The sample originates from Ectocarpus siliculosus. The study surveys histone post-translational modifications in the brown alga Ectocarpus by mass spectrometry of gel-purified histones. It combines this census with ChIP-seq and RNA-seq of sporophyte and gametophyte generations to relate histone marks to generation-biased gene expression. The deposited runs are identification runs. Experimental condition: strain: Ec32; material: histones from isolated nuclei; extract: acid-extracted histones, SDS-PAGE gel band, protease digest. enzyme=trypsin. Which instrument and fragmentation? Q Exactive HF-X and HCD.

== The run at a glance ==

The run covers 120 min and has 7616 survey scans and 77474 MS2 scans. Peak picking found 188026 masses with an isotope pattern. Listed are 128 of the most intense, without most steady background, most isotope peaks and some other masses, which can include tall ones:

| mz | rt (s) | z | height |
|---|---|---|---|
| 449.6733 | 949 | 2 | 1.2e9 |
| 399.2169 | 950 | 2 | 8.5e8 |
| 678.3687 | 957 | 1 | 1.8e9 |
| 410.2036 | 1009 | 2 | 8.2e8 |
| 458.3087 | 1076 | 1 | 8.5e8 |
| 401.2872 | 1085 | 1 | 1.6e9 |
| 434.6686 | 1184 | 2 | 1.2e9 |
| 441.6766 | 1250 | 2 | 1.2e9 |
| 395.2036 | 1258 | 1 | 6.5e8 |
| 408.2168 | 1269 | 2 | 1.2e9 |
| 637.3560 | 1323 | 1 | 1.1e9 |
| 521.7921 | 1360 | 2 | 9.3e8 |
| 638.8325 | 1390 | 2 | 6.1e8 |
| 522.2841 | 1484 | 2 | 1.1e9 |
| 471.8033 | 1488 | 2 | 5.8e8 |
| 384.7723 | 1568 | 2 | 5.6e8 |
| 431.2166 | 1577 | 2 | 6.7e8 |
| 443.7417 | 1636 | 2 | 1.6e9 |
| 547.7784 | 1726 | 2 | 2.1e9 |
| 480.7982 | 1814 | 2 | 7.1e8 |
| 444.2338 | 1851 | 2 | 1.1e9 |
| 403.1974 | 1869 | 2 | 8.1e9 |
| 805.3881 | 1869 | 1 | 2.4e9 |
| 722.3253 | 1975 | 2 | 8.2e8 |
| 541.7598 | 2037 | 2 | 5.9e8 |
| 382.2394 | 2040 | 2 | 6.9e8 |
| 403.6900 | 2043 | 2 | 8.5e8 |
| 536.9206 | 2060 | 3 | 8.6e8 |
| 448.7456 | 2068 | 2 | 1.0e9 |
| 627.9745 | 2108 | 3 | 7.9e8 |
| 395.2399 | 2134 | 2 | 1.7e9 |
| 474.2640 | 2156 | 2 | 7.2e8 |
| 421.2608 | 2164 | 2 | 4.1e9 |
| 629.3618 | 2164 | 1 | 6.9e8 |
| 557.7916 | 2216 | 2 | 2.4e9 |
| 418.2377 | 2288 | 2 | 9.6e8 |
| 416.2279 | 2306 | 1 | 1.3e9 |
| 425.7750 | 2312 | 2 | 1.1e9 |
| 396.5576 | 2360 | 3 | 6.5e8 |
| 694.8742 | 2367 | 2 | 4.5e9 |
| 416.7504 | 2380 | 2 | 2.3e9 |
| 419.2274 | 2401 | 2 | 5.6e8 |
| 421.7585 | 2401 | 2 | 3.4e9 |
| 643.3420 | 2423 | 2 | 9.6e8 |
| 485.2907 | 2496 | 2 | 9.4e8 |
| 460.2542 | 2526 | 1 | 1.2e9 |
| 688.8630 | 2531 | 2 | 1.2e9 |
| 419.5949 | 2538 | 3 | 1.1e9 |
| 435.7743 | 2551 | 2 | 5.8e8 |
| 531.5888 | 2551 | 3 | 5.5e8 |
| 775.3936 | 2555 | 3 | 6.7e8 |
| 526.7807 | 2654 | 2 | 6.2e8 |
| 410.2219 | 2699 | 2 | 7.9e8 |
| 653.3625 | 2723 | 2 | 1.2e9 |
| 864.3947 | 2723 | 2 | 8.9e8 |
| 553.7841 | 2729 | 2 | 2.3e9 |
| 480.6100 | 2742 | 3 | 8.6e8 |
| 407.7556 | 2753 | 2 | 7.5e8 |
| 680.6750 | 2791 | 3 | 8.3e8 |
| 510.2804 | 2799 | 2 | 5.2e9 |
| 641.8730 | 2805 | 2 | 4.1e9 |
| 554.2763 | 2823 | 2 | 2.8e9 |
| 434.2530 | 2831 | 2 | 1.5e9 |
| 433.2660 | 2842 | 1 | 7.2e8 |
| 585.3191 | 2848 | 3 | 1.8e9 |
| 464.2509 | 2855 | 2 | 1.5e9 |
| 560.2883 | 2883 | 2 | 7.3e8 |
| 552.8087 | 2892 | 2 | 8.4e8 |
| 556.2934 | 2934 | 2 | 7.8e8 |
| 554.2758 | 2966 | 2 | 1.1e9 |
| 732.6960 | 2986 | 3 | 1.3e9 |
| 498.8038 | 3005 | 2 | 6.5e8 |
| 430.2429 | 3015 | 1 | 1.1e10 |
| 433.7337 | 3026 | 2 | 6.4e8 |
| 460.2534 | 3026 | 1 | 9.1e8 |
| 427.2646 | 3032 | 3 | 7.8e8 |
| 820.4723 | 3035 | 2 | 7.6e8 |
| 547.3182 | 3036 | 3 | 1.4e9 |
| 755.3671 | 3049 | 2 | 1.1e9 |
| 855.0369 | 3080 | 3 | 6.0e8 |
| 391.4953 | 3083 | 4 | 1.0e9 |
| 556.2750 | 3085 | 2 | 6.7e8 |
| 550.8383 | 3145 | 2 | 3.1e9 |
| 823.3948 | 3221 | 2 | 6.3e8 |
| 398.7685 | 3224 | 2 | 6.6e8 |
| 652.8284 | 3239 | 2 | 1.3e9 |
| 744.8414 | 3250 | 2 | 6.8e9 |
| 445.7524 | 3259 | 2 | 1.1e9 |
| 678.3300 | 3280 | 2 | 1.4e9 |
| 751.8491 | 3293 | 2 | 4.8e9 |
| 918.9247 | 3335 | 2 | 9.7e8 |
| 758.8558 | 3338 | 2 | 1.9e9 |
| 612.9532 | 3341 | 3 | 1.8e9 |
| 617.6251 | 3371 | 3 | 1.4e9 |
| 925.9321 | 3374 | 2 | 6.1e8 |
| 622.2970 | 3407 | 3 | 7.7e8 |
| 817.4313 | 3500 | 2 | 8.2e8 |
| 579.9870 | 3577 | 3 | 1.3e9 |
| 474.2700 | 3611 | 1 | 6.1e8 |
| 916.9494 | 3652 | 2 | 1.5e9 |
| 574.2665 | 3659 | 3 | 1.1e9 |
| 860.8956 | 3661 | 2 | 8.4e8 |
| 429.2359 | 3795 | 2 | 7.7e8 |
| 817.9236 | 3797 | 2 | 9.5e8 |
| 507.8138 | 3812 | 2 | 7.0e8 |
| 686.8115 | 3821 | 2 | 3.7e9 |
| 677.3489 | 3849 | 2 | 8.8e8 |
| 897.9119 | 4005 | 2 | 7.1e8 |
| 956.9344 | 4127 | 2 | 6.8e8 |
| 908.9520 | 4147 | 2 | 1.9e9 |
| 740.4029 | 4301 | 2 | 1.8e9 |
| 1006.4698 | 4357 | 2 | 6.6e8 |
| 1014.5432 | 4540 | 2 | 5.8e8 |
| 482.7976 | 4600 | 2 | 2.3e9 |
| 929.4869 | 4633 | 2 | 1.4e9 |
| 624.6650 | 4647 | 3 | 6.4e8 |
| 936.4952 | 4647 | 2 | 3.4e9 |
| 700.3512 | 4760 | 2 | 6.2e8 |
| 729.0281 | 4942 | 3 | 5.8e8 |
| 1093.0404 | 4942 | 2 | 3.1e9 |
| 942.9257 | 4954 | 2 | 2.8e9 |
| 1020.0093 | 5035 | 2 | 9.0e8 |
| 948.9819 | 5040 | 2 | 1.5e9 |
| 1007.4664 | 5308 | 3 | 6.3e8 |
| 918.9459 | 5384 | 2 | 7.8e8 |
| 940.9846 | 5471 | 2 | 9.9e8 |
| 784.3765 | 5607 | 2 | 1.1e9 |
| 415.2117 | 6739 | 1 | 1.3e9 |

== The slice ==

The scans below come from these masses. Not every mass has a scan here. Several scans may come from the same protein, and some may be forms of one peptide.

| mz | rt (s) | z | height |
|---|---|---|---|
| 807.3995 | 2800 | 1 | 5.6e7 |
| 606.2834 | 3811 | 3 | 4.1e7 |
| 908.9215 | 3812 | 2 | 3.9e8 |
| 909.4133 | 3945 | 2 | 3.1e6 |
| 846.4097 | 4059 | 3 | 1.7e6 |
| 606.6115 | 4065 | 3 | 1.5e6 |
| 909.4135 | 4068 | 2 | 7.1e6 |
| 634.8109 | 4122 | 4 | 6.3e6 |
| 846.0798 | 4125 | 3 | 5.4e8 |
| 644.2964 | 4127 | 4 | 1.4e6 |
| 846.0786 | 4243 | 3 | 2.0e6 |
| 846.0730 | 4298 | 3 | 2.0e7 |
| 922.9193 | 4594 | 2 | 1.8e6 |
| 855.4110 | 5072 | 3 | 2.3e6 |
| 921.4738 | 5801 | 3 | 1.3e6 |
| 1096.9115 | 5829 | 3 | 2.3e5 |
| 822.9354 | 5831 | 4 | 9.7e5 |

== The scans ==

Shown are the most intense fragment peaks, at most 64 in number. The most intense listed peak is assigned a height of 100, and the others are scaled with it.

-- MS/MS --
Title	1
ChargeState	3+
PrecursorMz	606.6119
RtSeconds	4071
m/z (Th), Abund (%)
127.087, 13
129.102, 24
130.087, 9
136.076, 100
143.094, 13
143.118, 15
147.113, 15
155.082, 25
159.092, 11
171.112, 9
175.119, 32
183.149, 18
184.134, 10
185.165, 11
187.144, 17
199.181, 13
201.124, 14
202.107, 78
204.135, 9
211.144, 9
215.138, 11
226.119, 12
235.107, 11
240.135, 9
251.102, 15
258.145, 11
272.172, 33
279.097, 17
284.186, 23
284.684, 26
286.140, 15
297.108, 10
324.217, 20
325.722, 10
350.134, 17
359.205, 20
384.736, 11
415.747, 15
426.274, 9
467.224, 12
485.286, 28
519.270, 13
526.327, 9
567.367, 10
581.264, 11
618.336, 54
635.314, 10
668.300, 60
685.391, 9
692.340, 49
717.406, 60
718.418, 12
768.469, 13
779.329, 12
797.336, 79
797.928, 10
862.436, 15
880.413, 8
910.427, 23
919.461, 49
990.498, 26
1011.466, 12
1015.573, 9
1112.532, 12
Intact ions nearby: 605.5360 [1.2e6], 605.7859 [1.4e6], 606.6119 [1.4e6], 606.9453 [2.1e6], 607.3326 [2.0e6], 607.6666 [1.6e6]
Best candidate: DGIDYAATTIQ[Deamidated]SNYER [99%]
Interpreted peaks:
175.119  y1
467.224  y3
581.264  y4
668.300  y5
797.336  y6
910.427  y7
1011.466  y8
1112.532  y9
286.140  b3
779.329  y6-H2O
258.145  a3
350.134  internal-DYA
136.076  Y immonium

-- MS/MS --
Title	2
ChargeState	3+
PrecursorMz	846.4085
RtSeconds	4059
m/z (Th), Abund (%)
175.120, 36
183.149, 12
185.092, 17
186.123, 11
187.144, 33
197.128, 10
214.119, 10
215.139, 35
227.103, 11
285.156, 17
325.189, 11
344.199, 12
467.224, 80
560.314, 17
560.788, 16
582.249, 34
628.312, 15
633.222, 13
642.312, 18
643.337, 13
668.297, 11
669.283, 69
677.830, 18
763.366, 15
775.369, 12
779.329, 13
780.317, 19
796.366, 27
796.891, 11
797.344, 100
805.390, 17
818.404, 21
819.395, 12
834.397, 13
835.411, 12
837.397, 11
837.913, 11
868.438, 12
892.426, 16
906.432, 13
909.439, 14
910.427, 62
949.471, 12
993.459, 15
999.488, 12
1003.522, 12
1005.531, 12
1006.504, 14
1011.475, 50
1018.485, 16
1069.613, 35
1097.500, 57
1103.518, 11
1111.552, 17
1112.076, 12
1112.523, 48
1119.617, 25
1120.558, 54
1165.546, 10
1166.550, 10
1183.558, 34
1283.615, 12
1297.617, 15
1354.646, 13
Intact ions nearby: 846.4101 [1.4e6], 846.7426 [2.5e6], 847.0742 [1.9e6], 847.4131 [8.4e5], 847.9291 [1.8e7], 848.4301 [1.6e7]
Against scan 1, the neutral mass is about 719.39 Da heavier. Recurring here: scan 1's y1, y3, y6, y7, y8 and y9. Shifted by that mass: that scan's b3 to 1005.531 (b9 here).
Best candidate: LTFTEKDGIDYAATTIQSN[Deamidated]YER [99%]
Interpreted peaks:
175.120  y1
467.224  y3
582.249  y4
669.283  y5
797.344  y6
910.427  y7
1011.475  y8
1112.523  y9
1183.558  y10
215.139  b2
835.411  b7
1005.531  b9
1120.558  b10
560.788  b10 2+
1283.615  b11
642.312  b11 2+
1354.646  b12
677.830  b12 2+
779.329  y6-H2O
780.317  y6-NH3
993.459  y8-H2O
1165.546  y10-H2O
197.128  b2-H2O
344.199  b3-H2O
818.404  b7-NH3
1103.518  b10-NH3
805.390  b15-H2O 2+
187.144  a2
1166.550  y10-H2O M+1

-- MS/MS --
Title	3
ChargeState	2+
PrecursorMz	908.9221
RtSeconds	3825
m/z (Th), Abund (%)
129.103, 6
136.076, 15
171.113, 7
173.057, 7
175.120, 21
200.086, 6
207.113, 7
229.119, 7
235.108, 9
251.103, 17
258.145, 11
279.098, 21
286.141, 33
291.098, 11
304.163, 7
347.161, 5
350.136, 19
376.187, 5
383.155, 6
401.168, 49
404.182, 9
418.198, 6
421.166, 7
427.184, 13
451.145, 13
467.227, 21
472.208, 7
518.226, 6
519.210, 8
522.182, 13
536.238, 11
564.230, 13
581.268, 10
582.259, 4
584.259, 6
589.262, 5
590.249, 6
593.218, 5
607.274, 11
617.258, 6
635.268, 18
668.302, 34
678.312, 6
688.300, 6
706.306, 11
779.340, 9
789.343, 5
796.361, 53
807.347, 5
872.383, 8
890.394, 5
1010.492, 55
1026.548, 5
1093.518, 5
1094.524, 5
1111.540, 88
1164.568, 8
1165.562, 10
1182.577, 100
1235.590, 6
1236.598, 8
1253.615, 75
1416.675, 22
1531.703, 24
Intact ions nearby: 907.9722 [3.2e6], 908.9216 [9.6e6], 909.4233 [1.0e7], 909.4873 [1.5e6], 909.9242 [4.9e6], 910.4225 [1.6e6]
Compared with scan 1, the neutral mass is about 0.98 Da lighter. The peaks in common include scan 1's b3, y1, y3, y4 and y5. Shifted by that mass: that scan's y6 to 796.361, y8 to 1010.492, y9 to 1111.540.
Best candidate: DGIDYAATTIQSNYER [99%]
Interpreted peaks:
175.120  y1
304.163  y2
467.227  y3
581.268  y4
668.302  y5
796.361  y6
1010.492  y8
1111.540  y9
1182.577  y10
1253.615  y11
1416.675  y12
1531.703  y13
173.057  b2
286.141  b3
401.168  b4
564.230  b5
635.268  b6
706.306  b7
807.347  b8
779.340  y6-NH3
1094.524  y9-NH3
1164.568  y10-H2O
1165.562  y10-NH3
383.155  b4-H2O
617.258  b6-H2O
688.300  b7-H2O
789.343  b8-H2O
890.394  b9-H2O
258.145  a3
536.238  a5
607.274  a6
678.312  a7
171.113  internal-GI
207.113  internal-YA-CO
229.119  internal-ID
235.108  internal-YA
251.103  internal-DY-CO
279.098  internal-DY
350.136  internal-DYA
136.076  Y immonium

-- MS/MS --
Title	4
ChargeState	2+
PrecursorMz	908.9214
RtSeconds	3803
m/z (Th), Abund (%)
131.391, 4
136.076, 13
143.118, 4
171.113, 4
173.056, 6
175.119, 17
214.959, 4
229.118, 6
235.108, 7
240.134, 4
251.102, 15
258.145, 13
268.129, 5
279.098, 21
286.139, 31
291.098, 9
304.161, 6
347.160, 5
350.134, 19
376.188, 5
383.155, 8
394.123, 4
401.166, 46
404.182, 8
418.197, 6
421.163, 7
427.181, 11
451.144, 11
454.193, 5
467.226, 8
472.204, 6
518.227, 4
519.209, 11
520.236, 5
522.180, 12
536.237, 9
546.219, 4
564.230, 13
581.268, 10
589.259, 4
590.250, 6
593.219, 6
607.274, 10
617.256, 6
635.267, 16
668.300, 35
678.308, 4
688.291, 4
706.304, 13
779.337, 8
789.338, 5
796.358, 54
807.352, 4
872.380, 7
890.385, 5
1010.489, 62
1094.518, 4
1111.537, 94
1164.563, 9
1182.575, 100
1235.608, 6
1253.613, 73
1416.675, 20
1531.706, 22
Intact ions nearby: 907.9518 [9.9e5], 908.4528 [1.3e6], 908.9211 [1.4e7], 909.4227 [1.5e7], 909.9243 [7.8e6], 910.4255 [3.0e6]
Same precursor as scan 3 and at about the same time. Recurring here: scan 3's y5, y6, y8, y9, y10, y11, y12 and y13.
Best candidate: DGIDYAATTIQSNYER [99%]
Interpreted peaks:
175.119  y1
304.161  y2
467.226  y3
581.268  y4
668.300  y5
796.358  y6
1010.489  y8
1111.537  y9
1182.575  y10
1253.613  y11
1416.675  y12
1531.706  y13
173.056  b2
286.139  b3
401.166  b4
564.230  b5
635.267  b6
706.304  b7
807.352  b8
779.337  y6-NH3
1094.518  y9-NH3
1164.563  y10-H2O
1235.608  y11-H2O
268.129  b3-H2O
383.155  b4-H2O
546.219  b5-H2O
617.256  b6-H2O
688.291  b7-H2O
789.338  b8-H2O
890.385  b9-H2O
258.145  a3
536.237  a5
607.274  a6
678.308  a7
143.118  internal-GI-CO
171.113  internal-GI
229.118  internal-ID
235.108  internal-YA
251.102  internal-DY-CO
279.098  internal-DY
350.134  internal-DYA
136.076  Y immonium

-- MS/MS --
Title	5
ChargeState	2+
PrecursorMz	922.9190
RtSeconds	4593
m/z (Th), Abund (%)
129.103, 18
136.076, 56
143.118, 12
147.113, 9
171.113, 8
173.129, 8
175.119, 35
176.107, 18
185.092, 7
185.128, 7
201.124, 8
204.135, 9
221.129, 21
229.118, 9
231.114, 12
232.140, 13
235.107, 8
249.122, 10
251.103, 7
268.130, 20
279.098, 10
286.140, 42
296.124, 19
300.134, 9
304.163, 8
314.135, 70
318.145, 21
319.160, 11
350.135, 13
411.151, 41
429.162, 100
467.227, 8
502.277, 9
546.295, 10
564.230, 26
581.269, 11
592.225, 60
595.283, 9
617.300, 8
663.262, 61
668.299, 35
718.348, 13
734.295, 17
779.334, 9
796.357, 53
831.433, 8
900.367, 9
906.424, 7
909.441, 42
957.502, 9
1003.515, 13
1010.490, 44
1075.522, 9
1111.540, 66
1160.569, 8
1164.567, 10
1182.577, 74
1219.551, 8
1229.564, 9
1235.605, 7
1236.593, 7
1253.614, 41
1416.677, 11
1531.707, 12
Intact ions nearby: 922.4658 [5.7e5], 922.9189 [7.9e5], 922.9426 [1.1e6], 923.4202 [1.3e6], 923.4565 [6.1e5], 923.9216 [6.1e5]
Against scan 3, this peptide measures about 27.99 Da heavier. Recurring here: that scan's y5, y6, y8, y9, y10, y11, y12 and y13. Moved by the same mass: scan 3's b3 to 314.135, b4 to 429.162, b5 to 592.225, b6 to 663.262, b7 to 734.295.
Best candidate: [Formyl]-DGIDYAATTIQSNYER [85%]
Interpreted peaks:
175.119  y1
304.163  y2
467.227  y3
581.269  y4
668.299  y5
796.357  y6
909.441  y7
1010.490  y8
1111.540  y9
1182.577  y10
1253.614  y11
1416.677  y12
1531.707  y13
314.135  b3
429.162  b4
592.225  b5
663.262  b6
734.295  b7
779.334  y6-NH3
1164.567  y10-H2O
1235.605  y11-H2O
1236.593  y11-NH3
296.124  b3-H2O
411.151  b4-H2O
286.140  a3
564.230  a5
143.118  internal-GI-CO
171.113  internal-GI
201.124  internal-ID-CO
229.118  internal-ID
235.107  internal-YA
251.103  internal-DY-CO
279.098  internal-DY
350.135  internal-DYA
136.076  Y immonium

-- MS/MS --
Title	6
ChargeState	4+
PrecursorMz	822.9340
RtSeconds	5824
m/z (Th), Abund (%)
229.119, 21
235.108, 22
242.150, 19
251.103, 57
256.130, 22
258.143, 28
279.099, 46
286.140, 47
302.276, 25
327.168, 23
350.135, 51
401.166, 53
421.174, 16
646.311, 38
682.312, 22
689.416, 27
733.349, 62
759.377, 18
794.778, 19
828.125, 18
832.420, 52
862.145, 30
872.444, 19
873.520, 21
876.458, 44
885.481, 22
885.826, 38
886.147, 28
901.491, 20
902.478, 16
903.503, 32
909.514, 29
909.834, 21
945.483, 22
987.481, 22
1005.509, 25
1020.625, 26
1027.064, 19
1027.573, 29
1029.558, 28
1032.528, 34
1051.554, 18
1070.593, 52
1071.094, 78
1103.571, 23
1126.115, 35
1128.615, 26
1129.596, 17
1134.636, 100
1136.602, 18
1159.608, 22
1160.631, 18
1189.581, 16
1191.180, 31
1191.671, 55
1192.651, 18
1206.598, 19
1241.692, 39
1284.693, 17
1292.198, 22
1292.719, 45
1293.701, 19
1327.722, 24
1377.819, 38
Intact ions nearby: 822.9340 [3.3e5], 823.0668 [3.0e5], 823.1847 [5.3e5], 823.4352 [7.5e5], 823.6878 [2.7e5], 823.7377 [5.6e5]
Best candidate: DGIDYAATTIQSNYERIPFLFTVKDLVAK [90%]
Interpreted peaks:
1020.625  y9
1377.819  y12
689.416  y12 2+
1027.064  y17 2+
1070.593  y18 2+
1134.636  y19 2+
1191.180  y20 2+
1241.692  y21 2+
828.125  y21 3+
1292.198  y22 2+
1327.722  y23 2+
885.481  y23 3+
286.140  b3
401.166  b4
1126.115  y19-NH3 2+
258.143  a3
350.135  internal-DYA
421.174  internal-DYAA
1027.573  y17 2+ M+1
1071.094  y18 2+ M+1

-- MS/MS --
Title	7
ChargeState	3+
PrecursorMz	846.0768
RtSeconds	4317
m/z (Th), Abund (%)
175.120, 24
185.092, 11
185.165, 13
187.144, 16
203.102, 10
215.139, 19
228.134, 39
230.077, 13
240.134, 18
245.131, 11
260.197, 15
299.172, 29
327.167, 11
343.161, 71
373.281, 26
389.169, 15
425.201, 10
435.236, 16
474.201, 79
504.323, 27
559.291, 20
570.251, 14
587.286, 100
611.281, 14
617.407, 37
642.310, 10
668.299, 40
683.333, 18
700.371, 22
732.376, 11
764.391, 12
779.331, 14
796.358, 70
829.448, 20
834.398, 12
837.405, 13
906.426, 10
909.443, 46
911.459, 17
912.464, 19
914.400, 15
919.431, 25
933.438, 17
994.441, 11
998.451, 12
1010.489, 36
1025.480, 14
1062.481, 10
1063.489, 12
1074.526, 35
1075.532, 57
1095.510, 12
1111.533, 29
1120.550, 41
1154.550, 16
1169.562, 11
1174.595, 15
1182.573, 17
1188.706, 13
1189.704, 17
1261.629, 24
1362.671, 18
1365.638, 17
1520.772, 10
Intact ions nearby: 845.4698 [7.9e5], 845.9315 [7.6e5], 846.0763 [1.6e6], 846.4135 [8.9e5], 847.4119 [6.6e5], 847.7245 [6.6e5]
Compared with scan 2, this peptide measures about 1.00 Da lighter. The peaks in common include that scan's b2, b10, b11 2+ and y1. Shifted by that mass: scan 2's y5 to 668.299, y6 to 796.358, y7 to 909.443, y8 to 1010.489, y9 to 1111.533.
Best candidate: LTFTEKDGIDYAATTIQSNYER [90%]
Interpreted peaks:
175.120  y1
668.299  y5
796.358  y6
909.443  y7
1010.489  y8
1111.533  y9
1182.573  y10
215.139  b2
1120.550  b10
642.310  b11 2+
779.331  y6-NH3
187.144  a2

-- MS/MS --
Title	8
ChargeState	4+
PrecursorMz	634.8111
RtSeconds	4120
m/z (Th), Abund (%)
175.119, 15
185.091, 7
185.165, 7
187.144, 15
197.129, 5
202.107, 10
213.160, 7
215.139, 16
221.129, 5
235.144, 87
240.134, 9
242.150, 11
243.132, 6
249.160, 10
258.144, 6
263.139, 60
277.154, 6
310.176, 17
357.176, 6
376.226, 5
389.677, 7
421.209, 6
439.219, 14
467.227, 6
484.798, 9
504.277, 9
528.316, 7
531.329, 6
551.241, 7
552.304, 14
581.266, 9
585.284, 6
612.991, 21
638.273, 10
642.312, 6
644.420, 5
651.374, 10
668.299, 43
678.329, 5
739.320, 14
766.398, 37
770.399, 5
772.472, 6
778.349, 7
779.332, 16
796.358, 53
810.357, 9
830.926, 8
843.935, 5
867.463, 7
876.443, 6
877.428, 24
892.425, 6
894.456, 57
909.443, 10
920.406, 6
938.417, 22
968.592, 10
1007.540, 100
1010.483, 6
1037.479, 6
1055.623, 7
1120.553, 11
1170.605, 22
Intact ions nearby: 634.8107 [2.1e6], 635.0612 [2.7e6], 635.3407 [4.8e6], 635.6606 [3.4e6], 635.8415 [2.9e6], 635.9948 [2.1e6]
Same neutral mass as scan 7, in a different charge state, but 3 min earlier. Recurring here: that scan's b2, b10, b11 2+, y1, y5, y6, y7 and y8.
Best candidate: LTFTEKDGIDYAATTIQSNYER [99%]
Interpreted peaks:
175.119  y1
467.227  y3
581.266  y4
668.299  y5
796.358  y6
909.443  y7
1010.483  y8
1037.479  y18 2+
215.139  b2
1120.553  b10
642.312  b11 2+
778.349  y6-H2O
779.332  y6-NH3
389.677  y6-H2O 2+
197.129  b2-H2O
187.144  a2
Probable co-eluting peptide: VYLQDVLEYK, 2+, precursor 635.34. Ions: b2 263.139, y2 310.176, y3 439.219, y4 552.304, y5 651.374, y6 766.398, y7 894.456, y8 1007.540, y9 1170.605

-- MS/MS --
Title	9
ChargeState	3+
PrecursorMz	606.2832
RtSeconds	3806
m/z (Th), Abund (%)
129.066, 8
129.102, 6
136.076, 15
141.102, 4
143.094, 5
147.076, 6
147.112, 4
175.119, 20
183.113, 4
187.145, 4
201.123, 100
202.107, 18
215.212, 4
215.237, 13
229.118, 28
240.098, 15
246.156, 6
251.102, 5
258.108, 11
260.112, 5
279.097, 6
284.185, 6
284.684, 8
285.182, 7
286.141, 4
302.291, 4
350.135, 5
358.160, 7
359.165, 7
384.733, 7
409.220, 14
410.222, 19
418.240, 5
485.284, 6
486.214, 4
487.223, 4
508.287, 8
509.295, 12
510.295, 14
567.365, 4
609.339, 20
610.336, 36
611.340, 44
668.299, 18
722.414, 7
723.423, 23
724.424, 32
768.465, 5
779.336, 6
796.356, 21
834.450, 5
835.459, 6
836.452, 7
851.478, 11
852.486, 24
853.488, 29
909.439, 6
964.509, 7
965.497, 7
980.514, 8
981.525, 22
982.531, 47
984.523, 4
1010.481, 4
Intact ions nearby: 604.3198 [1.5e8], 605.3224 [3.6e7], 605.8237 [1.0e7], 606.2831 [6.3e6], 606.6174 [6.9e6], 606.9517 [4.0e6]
The same neutral mass as scan 4, in a different charge state and at about the same time. Shared peaks include that scan's b3, y1, y5, y6 and y8.
Best candidate: DGIDYAATTIQSNYER [90%]
Interpreted peaks:
175.119  y1
668.299  y5
796.356  y6
909.439  y7
1010.481  y8
286.141  b3
779.336  y6-NH3
136.076  Y immonium

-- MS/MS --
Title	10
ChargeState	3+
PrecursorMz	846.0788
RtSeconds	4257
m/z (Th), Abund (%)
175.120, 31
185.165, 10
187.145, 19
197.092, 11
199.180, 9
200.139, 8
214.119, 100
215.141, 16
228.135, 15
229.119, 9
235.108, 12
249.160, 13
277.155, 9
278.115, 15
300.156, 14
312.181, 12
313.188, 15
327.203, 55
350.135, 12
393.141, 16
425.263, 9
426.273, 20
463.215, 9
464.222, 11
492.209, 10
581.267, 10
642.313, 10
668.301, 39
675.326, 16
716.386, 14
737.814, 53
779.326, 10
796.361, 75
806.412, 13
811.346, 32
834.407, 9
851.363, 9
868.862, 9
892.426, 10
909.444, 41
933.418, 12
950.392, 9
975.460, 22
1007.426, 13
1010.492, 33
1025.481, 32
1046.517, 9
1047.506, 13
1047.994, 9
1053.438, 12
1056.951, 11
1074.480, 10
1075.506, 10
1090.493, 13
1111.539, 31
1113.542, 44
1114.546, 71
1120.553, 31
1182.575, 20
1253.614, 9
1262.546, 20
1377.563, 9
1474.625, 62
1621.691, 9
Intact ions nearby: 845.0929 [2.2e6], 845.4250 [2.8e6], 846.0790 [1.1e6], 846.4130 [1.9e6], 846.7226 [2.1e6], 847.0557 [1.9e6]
The same neutral mass as scan 8, at another charge, but 2 min later. Shared peaks include that scan's b10, b11 2+, y1, y4, y5, y6, y7 and y8.
Best candidate: LTFTEKDGIDYAATTIQSNYER [99%]
Interpreted peaks:
175.120  y1
581.267  y4
668.301  y5
796.361  y6
909.444  y7
1010.492  y8
1111.539  y9
1182.575  y10
1253.614  y11
215.141  b2
1120.553  b10
642.313  b11 2+
779.326  y6-NH3
187.145  a2
350.135  internal-DYA
Probable co-eluting peptide: VNIVVNYDFPDGDDGSDQYLHR, 3+, precursor 846.72. Ions: b2 214.119, y2 312.181, b3 327.203, y3 425.263, b4 426.273, y5 716.386, y8 975.460, y9 1090.493, y11 1262.546, y12 1377.563, y13 1474.625, y14 1621.691

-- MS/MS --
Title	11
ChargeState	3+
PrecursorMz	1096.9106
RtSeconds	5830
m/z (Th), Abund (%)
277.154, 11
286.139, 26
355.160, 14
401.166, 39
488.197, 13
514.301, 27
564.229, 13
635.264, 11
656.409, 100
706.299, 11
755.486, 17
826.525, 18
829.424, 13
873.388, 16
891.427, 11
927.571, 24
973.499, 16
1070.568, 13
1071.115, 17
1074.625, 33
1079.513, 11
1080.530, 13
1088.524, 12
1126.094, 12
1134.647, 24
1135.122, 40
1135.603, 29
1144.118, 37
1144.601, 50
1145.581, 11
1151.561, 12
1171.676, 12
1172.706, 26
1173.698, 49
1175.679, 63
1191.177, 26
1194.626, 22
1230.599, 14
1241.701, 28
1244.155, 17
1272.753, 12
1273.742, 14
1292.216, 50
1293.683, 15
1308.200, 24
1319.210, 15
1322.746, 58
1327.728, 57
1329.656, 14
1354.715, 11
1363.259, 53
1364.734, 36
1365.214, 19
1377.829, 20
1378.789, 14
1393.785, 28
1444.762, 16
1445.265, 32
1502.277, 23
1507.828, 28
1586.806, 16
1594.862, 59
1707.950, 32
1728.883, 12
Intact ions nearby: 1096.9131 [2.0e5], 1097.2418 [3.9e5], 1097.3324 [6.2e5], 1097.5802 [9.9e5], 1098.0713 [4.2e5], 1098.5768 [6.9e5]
Same neutral mass as scan 6, at another charge and at about the same time. Recurring here: scan 6's b3, b4, y12, y20 2+, y21 2+, y22 2+ and y23 2+.
Best candidate: DGIDYAATTIQSNYERIPFLFTVKDLVAK [90%]
Interpreted peaks:
1377.829  y12
1191.177  y20 2+
1241.701  y21 2+
1292.216  y22 2+
1327.728  y23 2+
1363.259  y24 2+
1444.762  y25 2+
1502.277  y26 2+
286.139  b3
401.166  b4
564.229  b5
635.264  b6
706.299  b7
656.409  y6-NH3
1126.094  y19-NH3 2+
1319.210  y23-NH3 2+
1354.715  y24-NH3 2+
1445.265  y25 2+ M+1

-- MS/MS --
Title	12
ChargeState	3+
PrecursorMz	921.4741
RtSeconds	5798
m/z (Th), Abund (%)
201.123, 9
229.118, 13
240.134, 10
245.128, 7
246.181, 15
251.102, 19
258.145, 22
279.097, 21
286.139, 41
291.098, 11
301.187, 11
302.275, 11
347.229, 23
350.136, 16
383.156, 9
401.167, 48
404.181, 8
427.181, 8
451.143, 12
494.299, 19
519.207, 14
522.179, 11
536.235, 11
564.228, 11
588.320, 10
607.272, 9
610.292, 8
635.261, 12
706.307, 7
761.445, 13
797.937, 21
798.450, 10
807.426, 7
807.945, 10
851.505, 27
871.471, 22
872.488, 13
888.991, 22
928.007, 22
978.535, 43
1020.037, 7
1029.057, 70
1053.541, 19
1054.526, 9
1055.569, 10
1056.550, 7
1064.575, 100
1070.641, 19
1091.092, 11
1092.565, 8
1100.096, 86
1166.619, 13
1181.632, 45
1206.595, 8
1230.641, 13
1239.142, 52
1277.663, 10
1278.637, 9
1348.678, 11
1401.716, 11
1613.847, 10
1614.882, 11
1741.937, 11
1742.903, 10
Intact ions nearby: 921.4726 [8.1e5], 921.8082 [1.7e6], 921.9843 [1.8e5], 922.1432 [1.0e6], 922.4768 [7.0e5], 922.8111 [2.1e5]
Against scan 6, the neutral mass is about 526.31 Da lighter. Shared peaks include scan 6's b3 and b4. Shifted by that mass, divided by the ion's charge: that scan's y12 to 851.505 (y7 here), y18 2+ to 807.426 (y13 2+ here), y19 2+ to 871.471 (y14 2+ here), y20 2+ to 928.007 (y15 2+ here), y21 2+ to 978.535 (y16 2+ here).
Best candidate: DGIDYAATTIQSNYERIPFLFTVK [99%]
Interpreted peaks:
246.181  y2
347.229  y3
494.299  y4
851.505  y7
1613.847  y13
807.426  y13 2+
1741.937  y14
871.471  y14 2+
928.007  y15 2+
978.535  y16 2+
1029.057  y17 2+
1064.575  y18 2+
1100.096  y19 2+
1181.632  y20 2+
1239.142  y21 2+
286.139  b3
401.167  b4
564.228  b5
635.261  b6
706.307  b7
1020.037  y17-H2O 2+
1055.569  y18-H2O 2+
1091.092  y19-H2O 2+
1230.641  y21-NH3 2+
383.156  b4-H2O
258.145  a3
536.235  a5
607.272  a6
201.123  internal-TV
229.118  internal-ID
245.128  internal-PF
251.102  internal-DY-CO
279.097  internal-DY
350.136  internal-DYA

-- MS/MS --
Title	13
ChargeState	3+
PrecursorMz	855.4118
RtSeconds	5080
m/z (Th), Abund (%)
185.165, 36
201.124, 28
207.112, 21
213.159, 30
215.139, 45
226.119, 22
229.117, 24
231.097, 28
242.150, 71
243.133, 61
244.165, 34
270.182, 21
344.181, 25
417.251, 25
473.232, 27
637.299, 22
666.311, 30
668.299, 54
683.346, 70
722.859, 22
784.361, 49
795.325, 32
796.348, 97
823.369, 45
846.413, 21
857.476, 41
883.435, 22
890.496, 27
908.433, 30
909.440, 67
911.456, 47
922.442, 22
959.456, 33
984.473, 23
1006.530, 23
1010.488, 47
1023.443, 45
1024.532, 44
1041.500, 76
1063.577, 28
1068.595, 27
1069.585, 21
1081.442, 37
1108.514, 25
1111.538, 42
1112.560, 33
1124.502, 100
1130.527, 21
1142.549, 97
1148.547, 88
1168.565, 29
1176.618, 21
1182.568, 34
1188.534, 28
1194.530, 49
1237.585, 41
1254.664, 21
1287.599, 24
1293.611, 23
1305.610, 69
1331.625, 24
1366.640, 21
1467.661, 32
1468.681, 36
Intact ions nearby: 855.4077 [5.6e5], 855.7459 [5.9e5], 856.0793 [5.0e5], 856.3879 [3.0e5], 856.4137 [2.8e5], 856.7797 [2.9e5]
Best candidate: [Formyl]-LTFTEKDGIDYAATTIQSNYER [30%]
Interpreted peaks:
668.299  y5
796.348  y6
909.440  y7
1010.488  y8
1111.538  y9
1182.568  y10
243.133  b2
1148.547  b10
473.232  b4-H2O
1130.527  b10-H2O
1293.611  b11-H2O
215.139  a2

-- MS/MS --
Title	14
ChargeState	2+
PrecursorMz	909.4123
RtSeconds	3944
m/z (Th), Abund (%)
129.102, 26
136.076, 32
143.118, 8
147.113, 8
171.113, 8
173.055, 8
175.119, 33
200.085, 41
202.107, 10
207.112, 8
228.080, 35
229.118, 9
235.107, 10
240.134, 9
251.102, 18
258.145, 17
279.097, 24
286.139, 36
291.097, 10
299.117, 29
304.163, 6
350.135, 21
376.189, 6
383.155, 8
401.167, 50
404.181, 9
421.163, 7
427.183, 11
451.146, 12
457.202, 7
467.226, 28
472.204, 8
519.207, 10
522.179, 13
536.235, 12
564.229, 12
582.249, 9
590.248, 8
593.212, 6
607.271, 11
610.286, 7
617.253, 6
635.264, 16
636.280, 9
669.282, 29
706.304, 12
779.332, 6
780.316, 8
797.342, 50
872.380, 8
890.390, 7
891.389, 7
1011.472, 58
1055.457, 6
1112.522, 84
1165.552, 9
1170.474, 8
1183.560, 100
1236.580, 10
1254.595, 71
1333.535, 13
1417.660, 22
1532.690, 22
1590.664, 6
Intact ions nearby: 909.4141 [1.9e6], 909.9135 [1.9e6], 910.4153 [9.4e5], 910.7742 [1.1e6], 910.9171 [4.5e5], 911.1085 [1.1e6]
Same neutral mass as scan 1, in a different charge state, but 2 min earlier. A modification may sit on another residue here, which would move the fragments between the two sites. The peaks in common include scan 1's b3, y1, y3, y6, y8 and y9.
Best candidate: DGIDYAATTIQSN[Deamidated]YER [99%]
Interpreted peaks:
175.119  y1
304.163  y2
467.226  y3
582.249  y4
669.282  y5
797.342  y6
1011.472  y8
1112.522  y9
1183.560  y10
1254.595  y11
1417.660  y12
1532.690  y13
173.055  b2
286.139  b3
401.167  b4
564.229  b5
635.264  b6
706.304  b7
1236.580  b12
779.332  y6-H2O
780.316  y6-NH3
1165.552  y10-H2O
383.155  b4-H2O
617.253  b6-H2O
890.390  b9-H2O
258.145  a3
536.235  a5
607.271  a6
143.118  internal-GI-CO
171.113  internal-GI
207.112  internal-YA-CO
229.118  internal-ID
235.107  internal-YA
251.102  internal-DY-CO
279.097  internal-DY
350.135  internal-DYA
136.076  Y immonium
891.389  b9-H2O M+1

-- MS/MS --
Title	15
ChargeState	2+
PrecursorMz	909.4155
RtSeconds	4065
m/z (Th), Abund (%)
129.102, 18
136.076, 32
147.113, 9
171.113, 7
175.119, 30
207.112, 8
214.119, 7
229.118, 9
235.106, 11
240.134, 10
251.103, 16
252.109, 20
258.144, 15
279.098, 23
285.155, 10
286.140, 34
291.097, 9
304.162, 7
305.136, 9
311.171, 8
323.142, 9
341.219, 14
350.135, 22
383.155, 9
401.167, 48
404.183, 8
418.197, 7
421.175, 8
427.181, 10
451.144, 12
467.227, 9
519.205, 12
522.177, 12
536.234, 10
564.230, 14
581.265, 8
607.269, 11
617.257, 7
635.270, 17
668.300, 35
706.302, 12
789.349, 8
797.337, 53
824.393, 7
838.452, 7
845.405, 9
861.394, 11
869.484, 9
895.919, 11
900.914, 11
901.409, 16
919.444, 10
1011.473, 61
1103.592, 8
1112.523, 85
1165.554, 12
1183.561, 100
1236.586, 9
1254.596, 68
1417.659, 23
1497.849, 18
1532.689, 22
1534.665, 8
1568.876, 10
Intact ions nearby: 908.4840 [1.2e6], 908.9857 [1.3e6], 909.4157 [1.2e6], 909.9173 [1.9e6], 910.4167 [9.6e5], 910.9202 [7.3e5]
Same neutral mass as scan 1, at another charge and at about the same time. Recurring here: that scan's b3, y1, y3, y4, y5, y6, y8 and y9.
Best candidate: DGIDYAATTIQ[Deamidated]SNYER [99%]
Interpreted peaks:
175.119  y1
304.162  y2
467.227  y3
581.265  y4
668.300  y5
797.337  y6
1011.473  y8
1112.523  y9
1183.561  y10
1254.596  y11
1417.659  y12
1532.689  y13
286.140  b3
401.167  b4
564.230  b5
635.270  b6
706.302  b7
1165.554  y10-H2O
1236.586  y11-H2O
383.155  b4-H2O
617.257  b6-H2O
789.349  b8-H2O
258.144  a3
536.234  a5
607.269  a6
171.113  internal-GI
207.112  internal-YA-CO
229.118  internal-ID
235.106  internal-YA
251.103  internal-DY-CO
279.098  internal-DY
350.135  internal-DYA
421.175  internal-DYAA
136.076  Y immonium

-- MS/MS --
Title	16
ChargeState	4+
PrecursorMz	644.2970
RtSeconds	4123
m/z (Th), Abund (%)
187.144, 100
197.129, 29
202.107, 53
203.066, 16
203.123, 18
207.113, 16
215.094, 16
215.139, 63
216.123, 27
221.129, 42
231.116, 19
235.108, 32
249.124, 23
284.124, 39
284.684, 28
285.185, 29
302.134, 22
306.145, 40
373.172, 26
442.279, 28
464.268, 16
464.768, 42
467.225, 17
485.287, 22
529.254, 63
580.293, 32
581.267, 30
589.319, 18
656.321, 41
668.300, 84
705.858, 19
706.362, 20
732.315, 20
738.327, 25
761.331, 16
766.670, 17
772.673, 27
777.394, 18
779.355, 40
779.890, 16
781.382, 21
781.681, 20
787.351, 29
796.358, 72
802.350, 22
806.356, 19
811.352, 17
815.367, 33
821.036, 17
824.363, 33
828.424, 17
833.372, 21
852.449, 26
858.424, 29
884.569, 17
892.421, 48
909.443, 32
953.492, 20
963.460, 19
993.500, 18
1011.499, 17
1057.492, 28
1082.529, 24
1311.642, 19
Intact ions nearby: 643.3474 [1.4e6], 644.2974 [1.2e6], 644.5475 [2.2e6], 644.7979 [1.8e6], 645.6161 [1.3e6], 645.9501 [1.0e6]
Best candidate: LTFTEKDGIDYAATTIQSNYER, carrying a calcium ion in place of two protons (+37.947 Da) at an undetermined site [40%]
Interpreted peaks:
467.225  y3
581.267  y4
668.300  y5
796.358  y6
909.443  y7
738.327  y19 3+
787.351  y20 3+
821.036  y21 3+
215.139  b2
732.315  b13 2+
833.372  b15 2+
892.421  y7-NH3
197.129  b2-H2O
824.363  b15-H2O 2+
187.144  a2
306.145  internal-YAA
373.172  internal-EKD

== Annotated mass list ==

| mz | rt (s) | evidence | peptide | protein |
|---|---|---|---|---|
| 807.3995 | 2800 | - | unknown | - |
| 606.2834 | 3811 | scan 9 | DGIDYAATTIQSNYER | PsbO |
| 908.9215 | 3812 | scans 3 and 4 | DGIDYAATTIQSNYER | PsbO |
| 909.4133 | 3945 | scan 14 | DGIDYAATTIQSN[Deamidated]YER | PsbO |
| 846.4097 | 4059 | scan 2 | LTFTEKDGIDYAATTIQSN[Deamidated]YER | PsbO |
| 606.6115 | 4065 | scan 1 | DGIDYAATTIQ[Deamidated]SNYER | PsbO |
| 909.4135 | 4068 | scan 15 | DGIDYAATTIQ[Deamidated]SNYER | PsbO |
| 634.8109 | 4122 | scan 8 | LTFTEKDGIDYAATTIQSNYER | PsbO |
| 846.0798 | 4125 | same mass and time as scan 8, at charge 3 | LTFTEKDGIDYAATTIQSNYER | PsbO |
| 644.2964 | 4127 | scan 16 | LTFTEKDGIDYAATTIQSNYER and a calcium ion in place of two protons (+37.947 Da), position not fixed by the fragments (only a guess) | PsbO, if the peptide is right |
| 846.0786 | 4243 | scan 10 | LTFTEKDGIDYAATTIQSNYER | PsbO |
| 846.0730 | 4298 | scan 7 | LTFTEKDGIDYAATTIQSNYER | PsbO |
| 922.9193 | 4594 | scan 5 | [Formyl]-DGIDYAATTIQSNYER | PsbO |
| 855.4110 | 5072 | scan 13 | [Formyl]-LTFTEKDGIDYAATTIQSNYER (only a guess) | PsbO, if the peptide is right |
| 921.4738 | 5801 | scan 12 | DGIDYAATTIQSNYERIPFLFTVK | PsbO |
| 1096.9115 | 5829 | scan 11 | DGIDYAATTIQSNYERIPFLFTVKDLVAK | PsbO |
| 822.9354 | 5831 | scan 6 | DGIDYAATTIQSNYERIPFLFTVKDLVAK | PsbO |

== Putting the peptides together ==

- Scans 1, 2, 3, 4, 5, 6, 7, 8, 9, 10, 11, 12, 14 and 15: 4 peptides of Manganese stabilising protein (PsbO, D8LG03). These scans cover residues 170-204 of its 325 residues. Scans 13 and 16 may belong here too.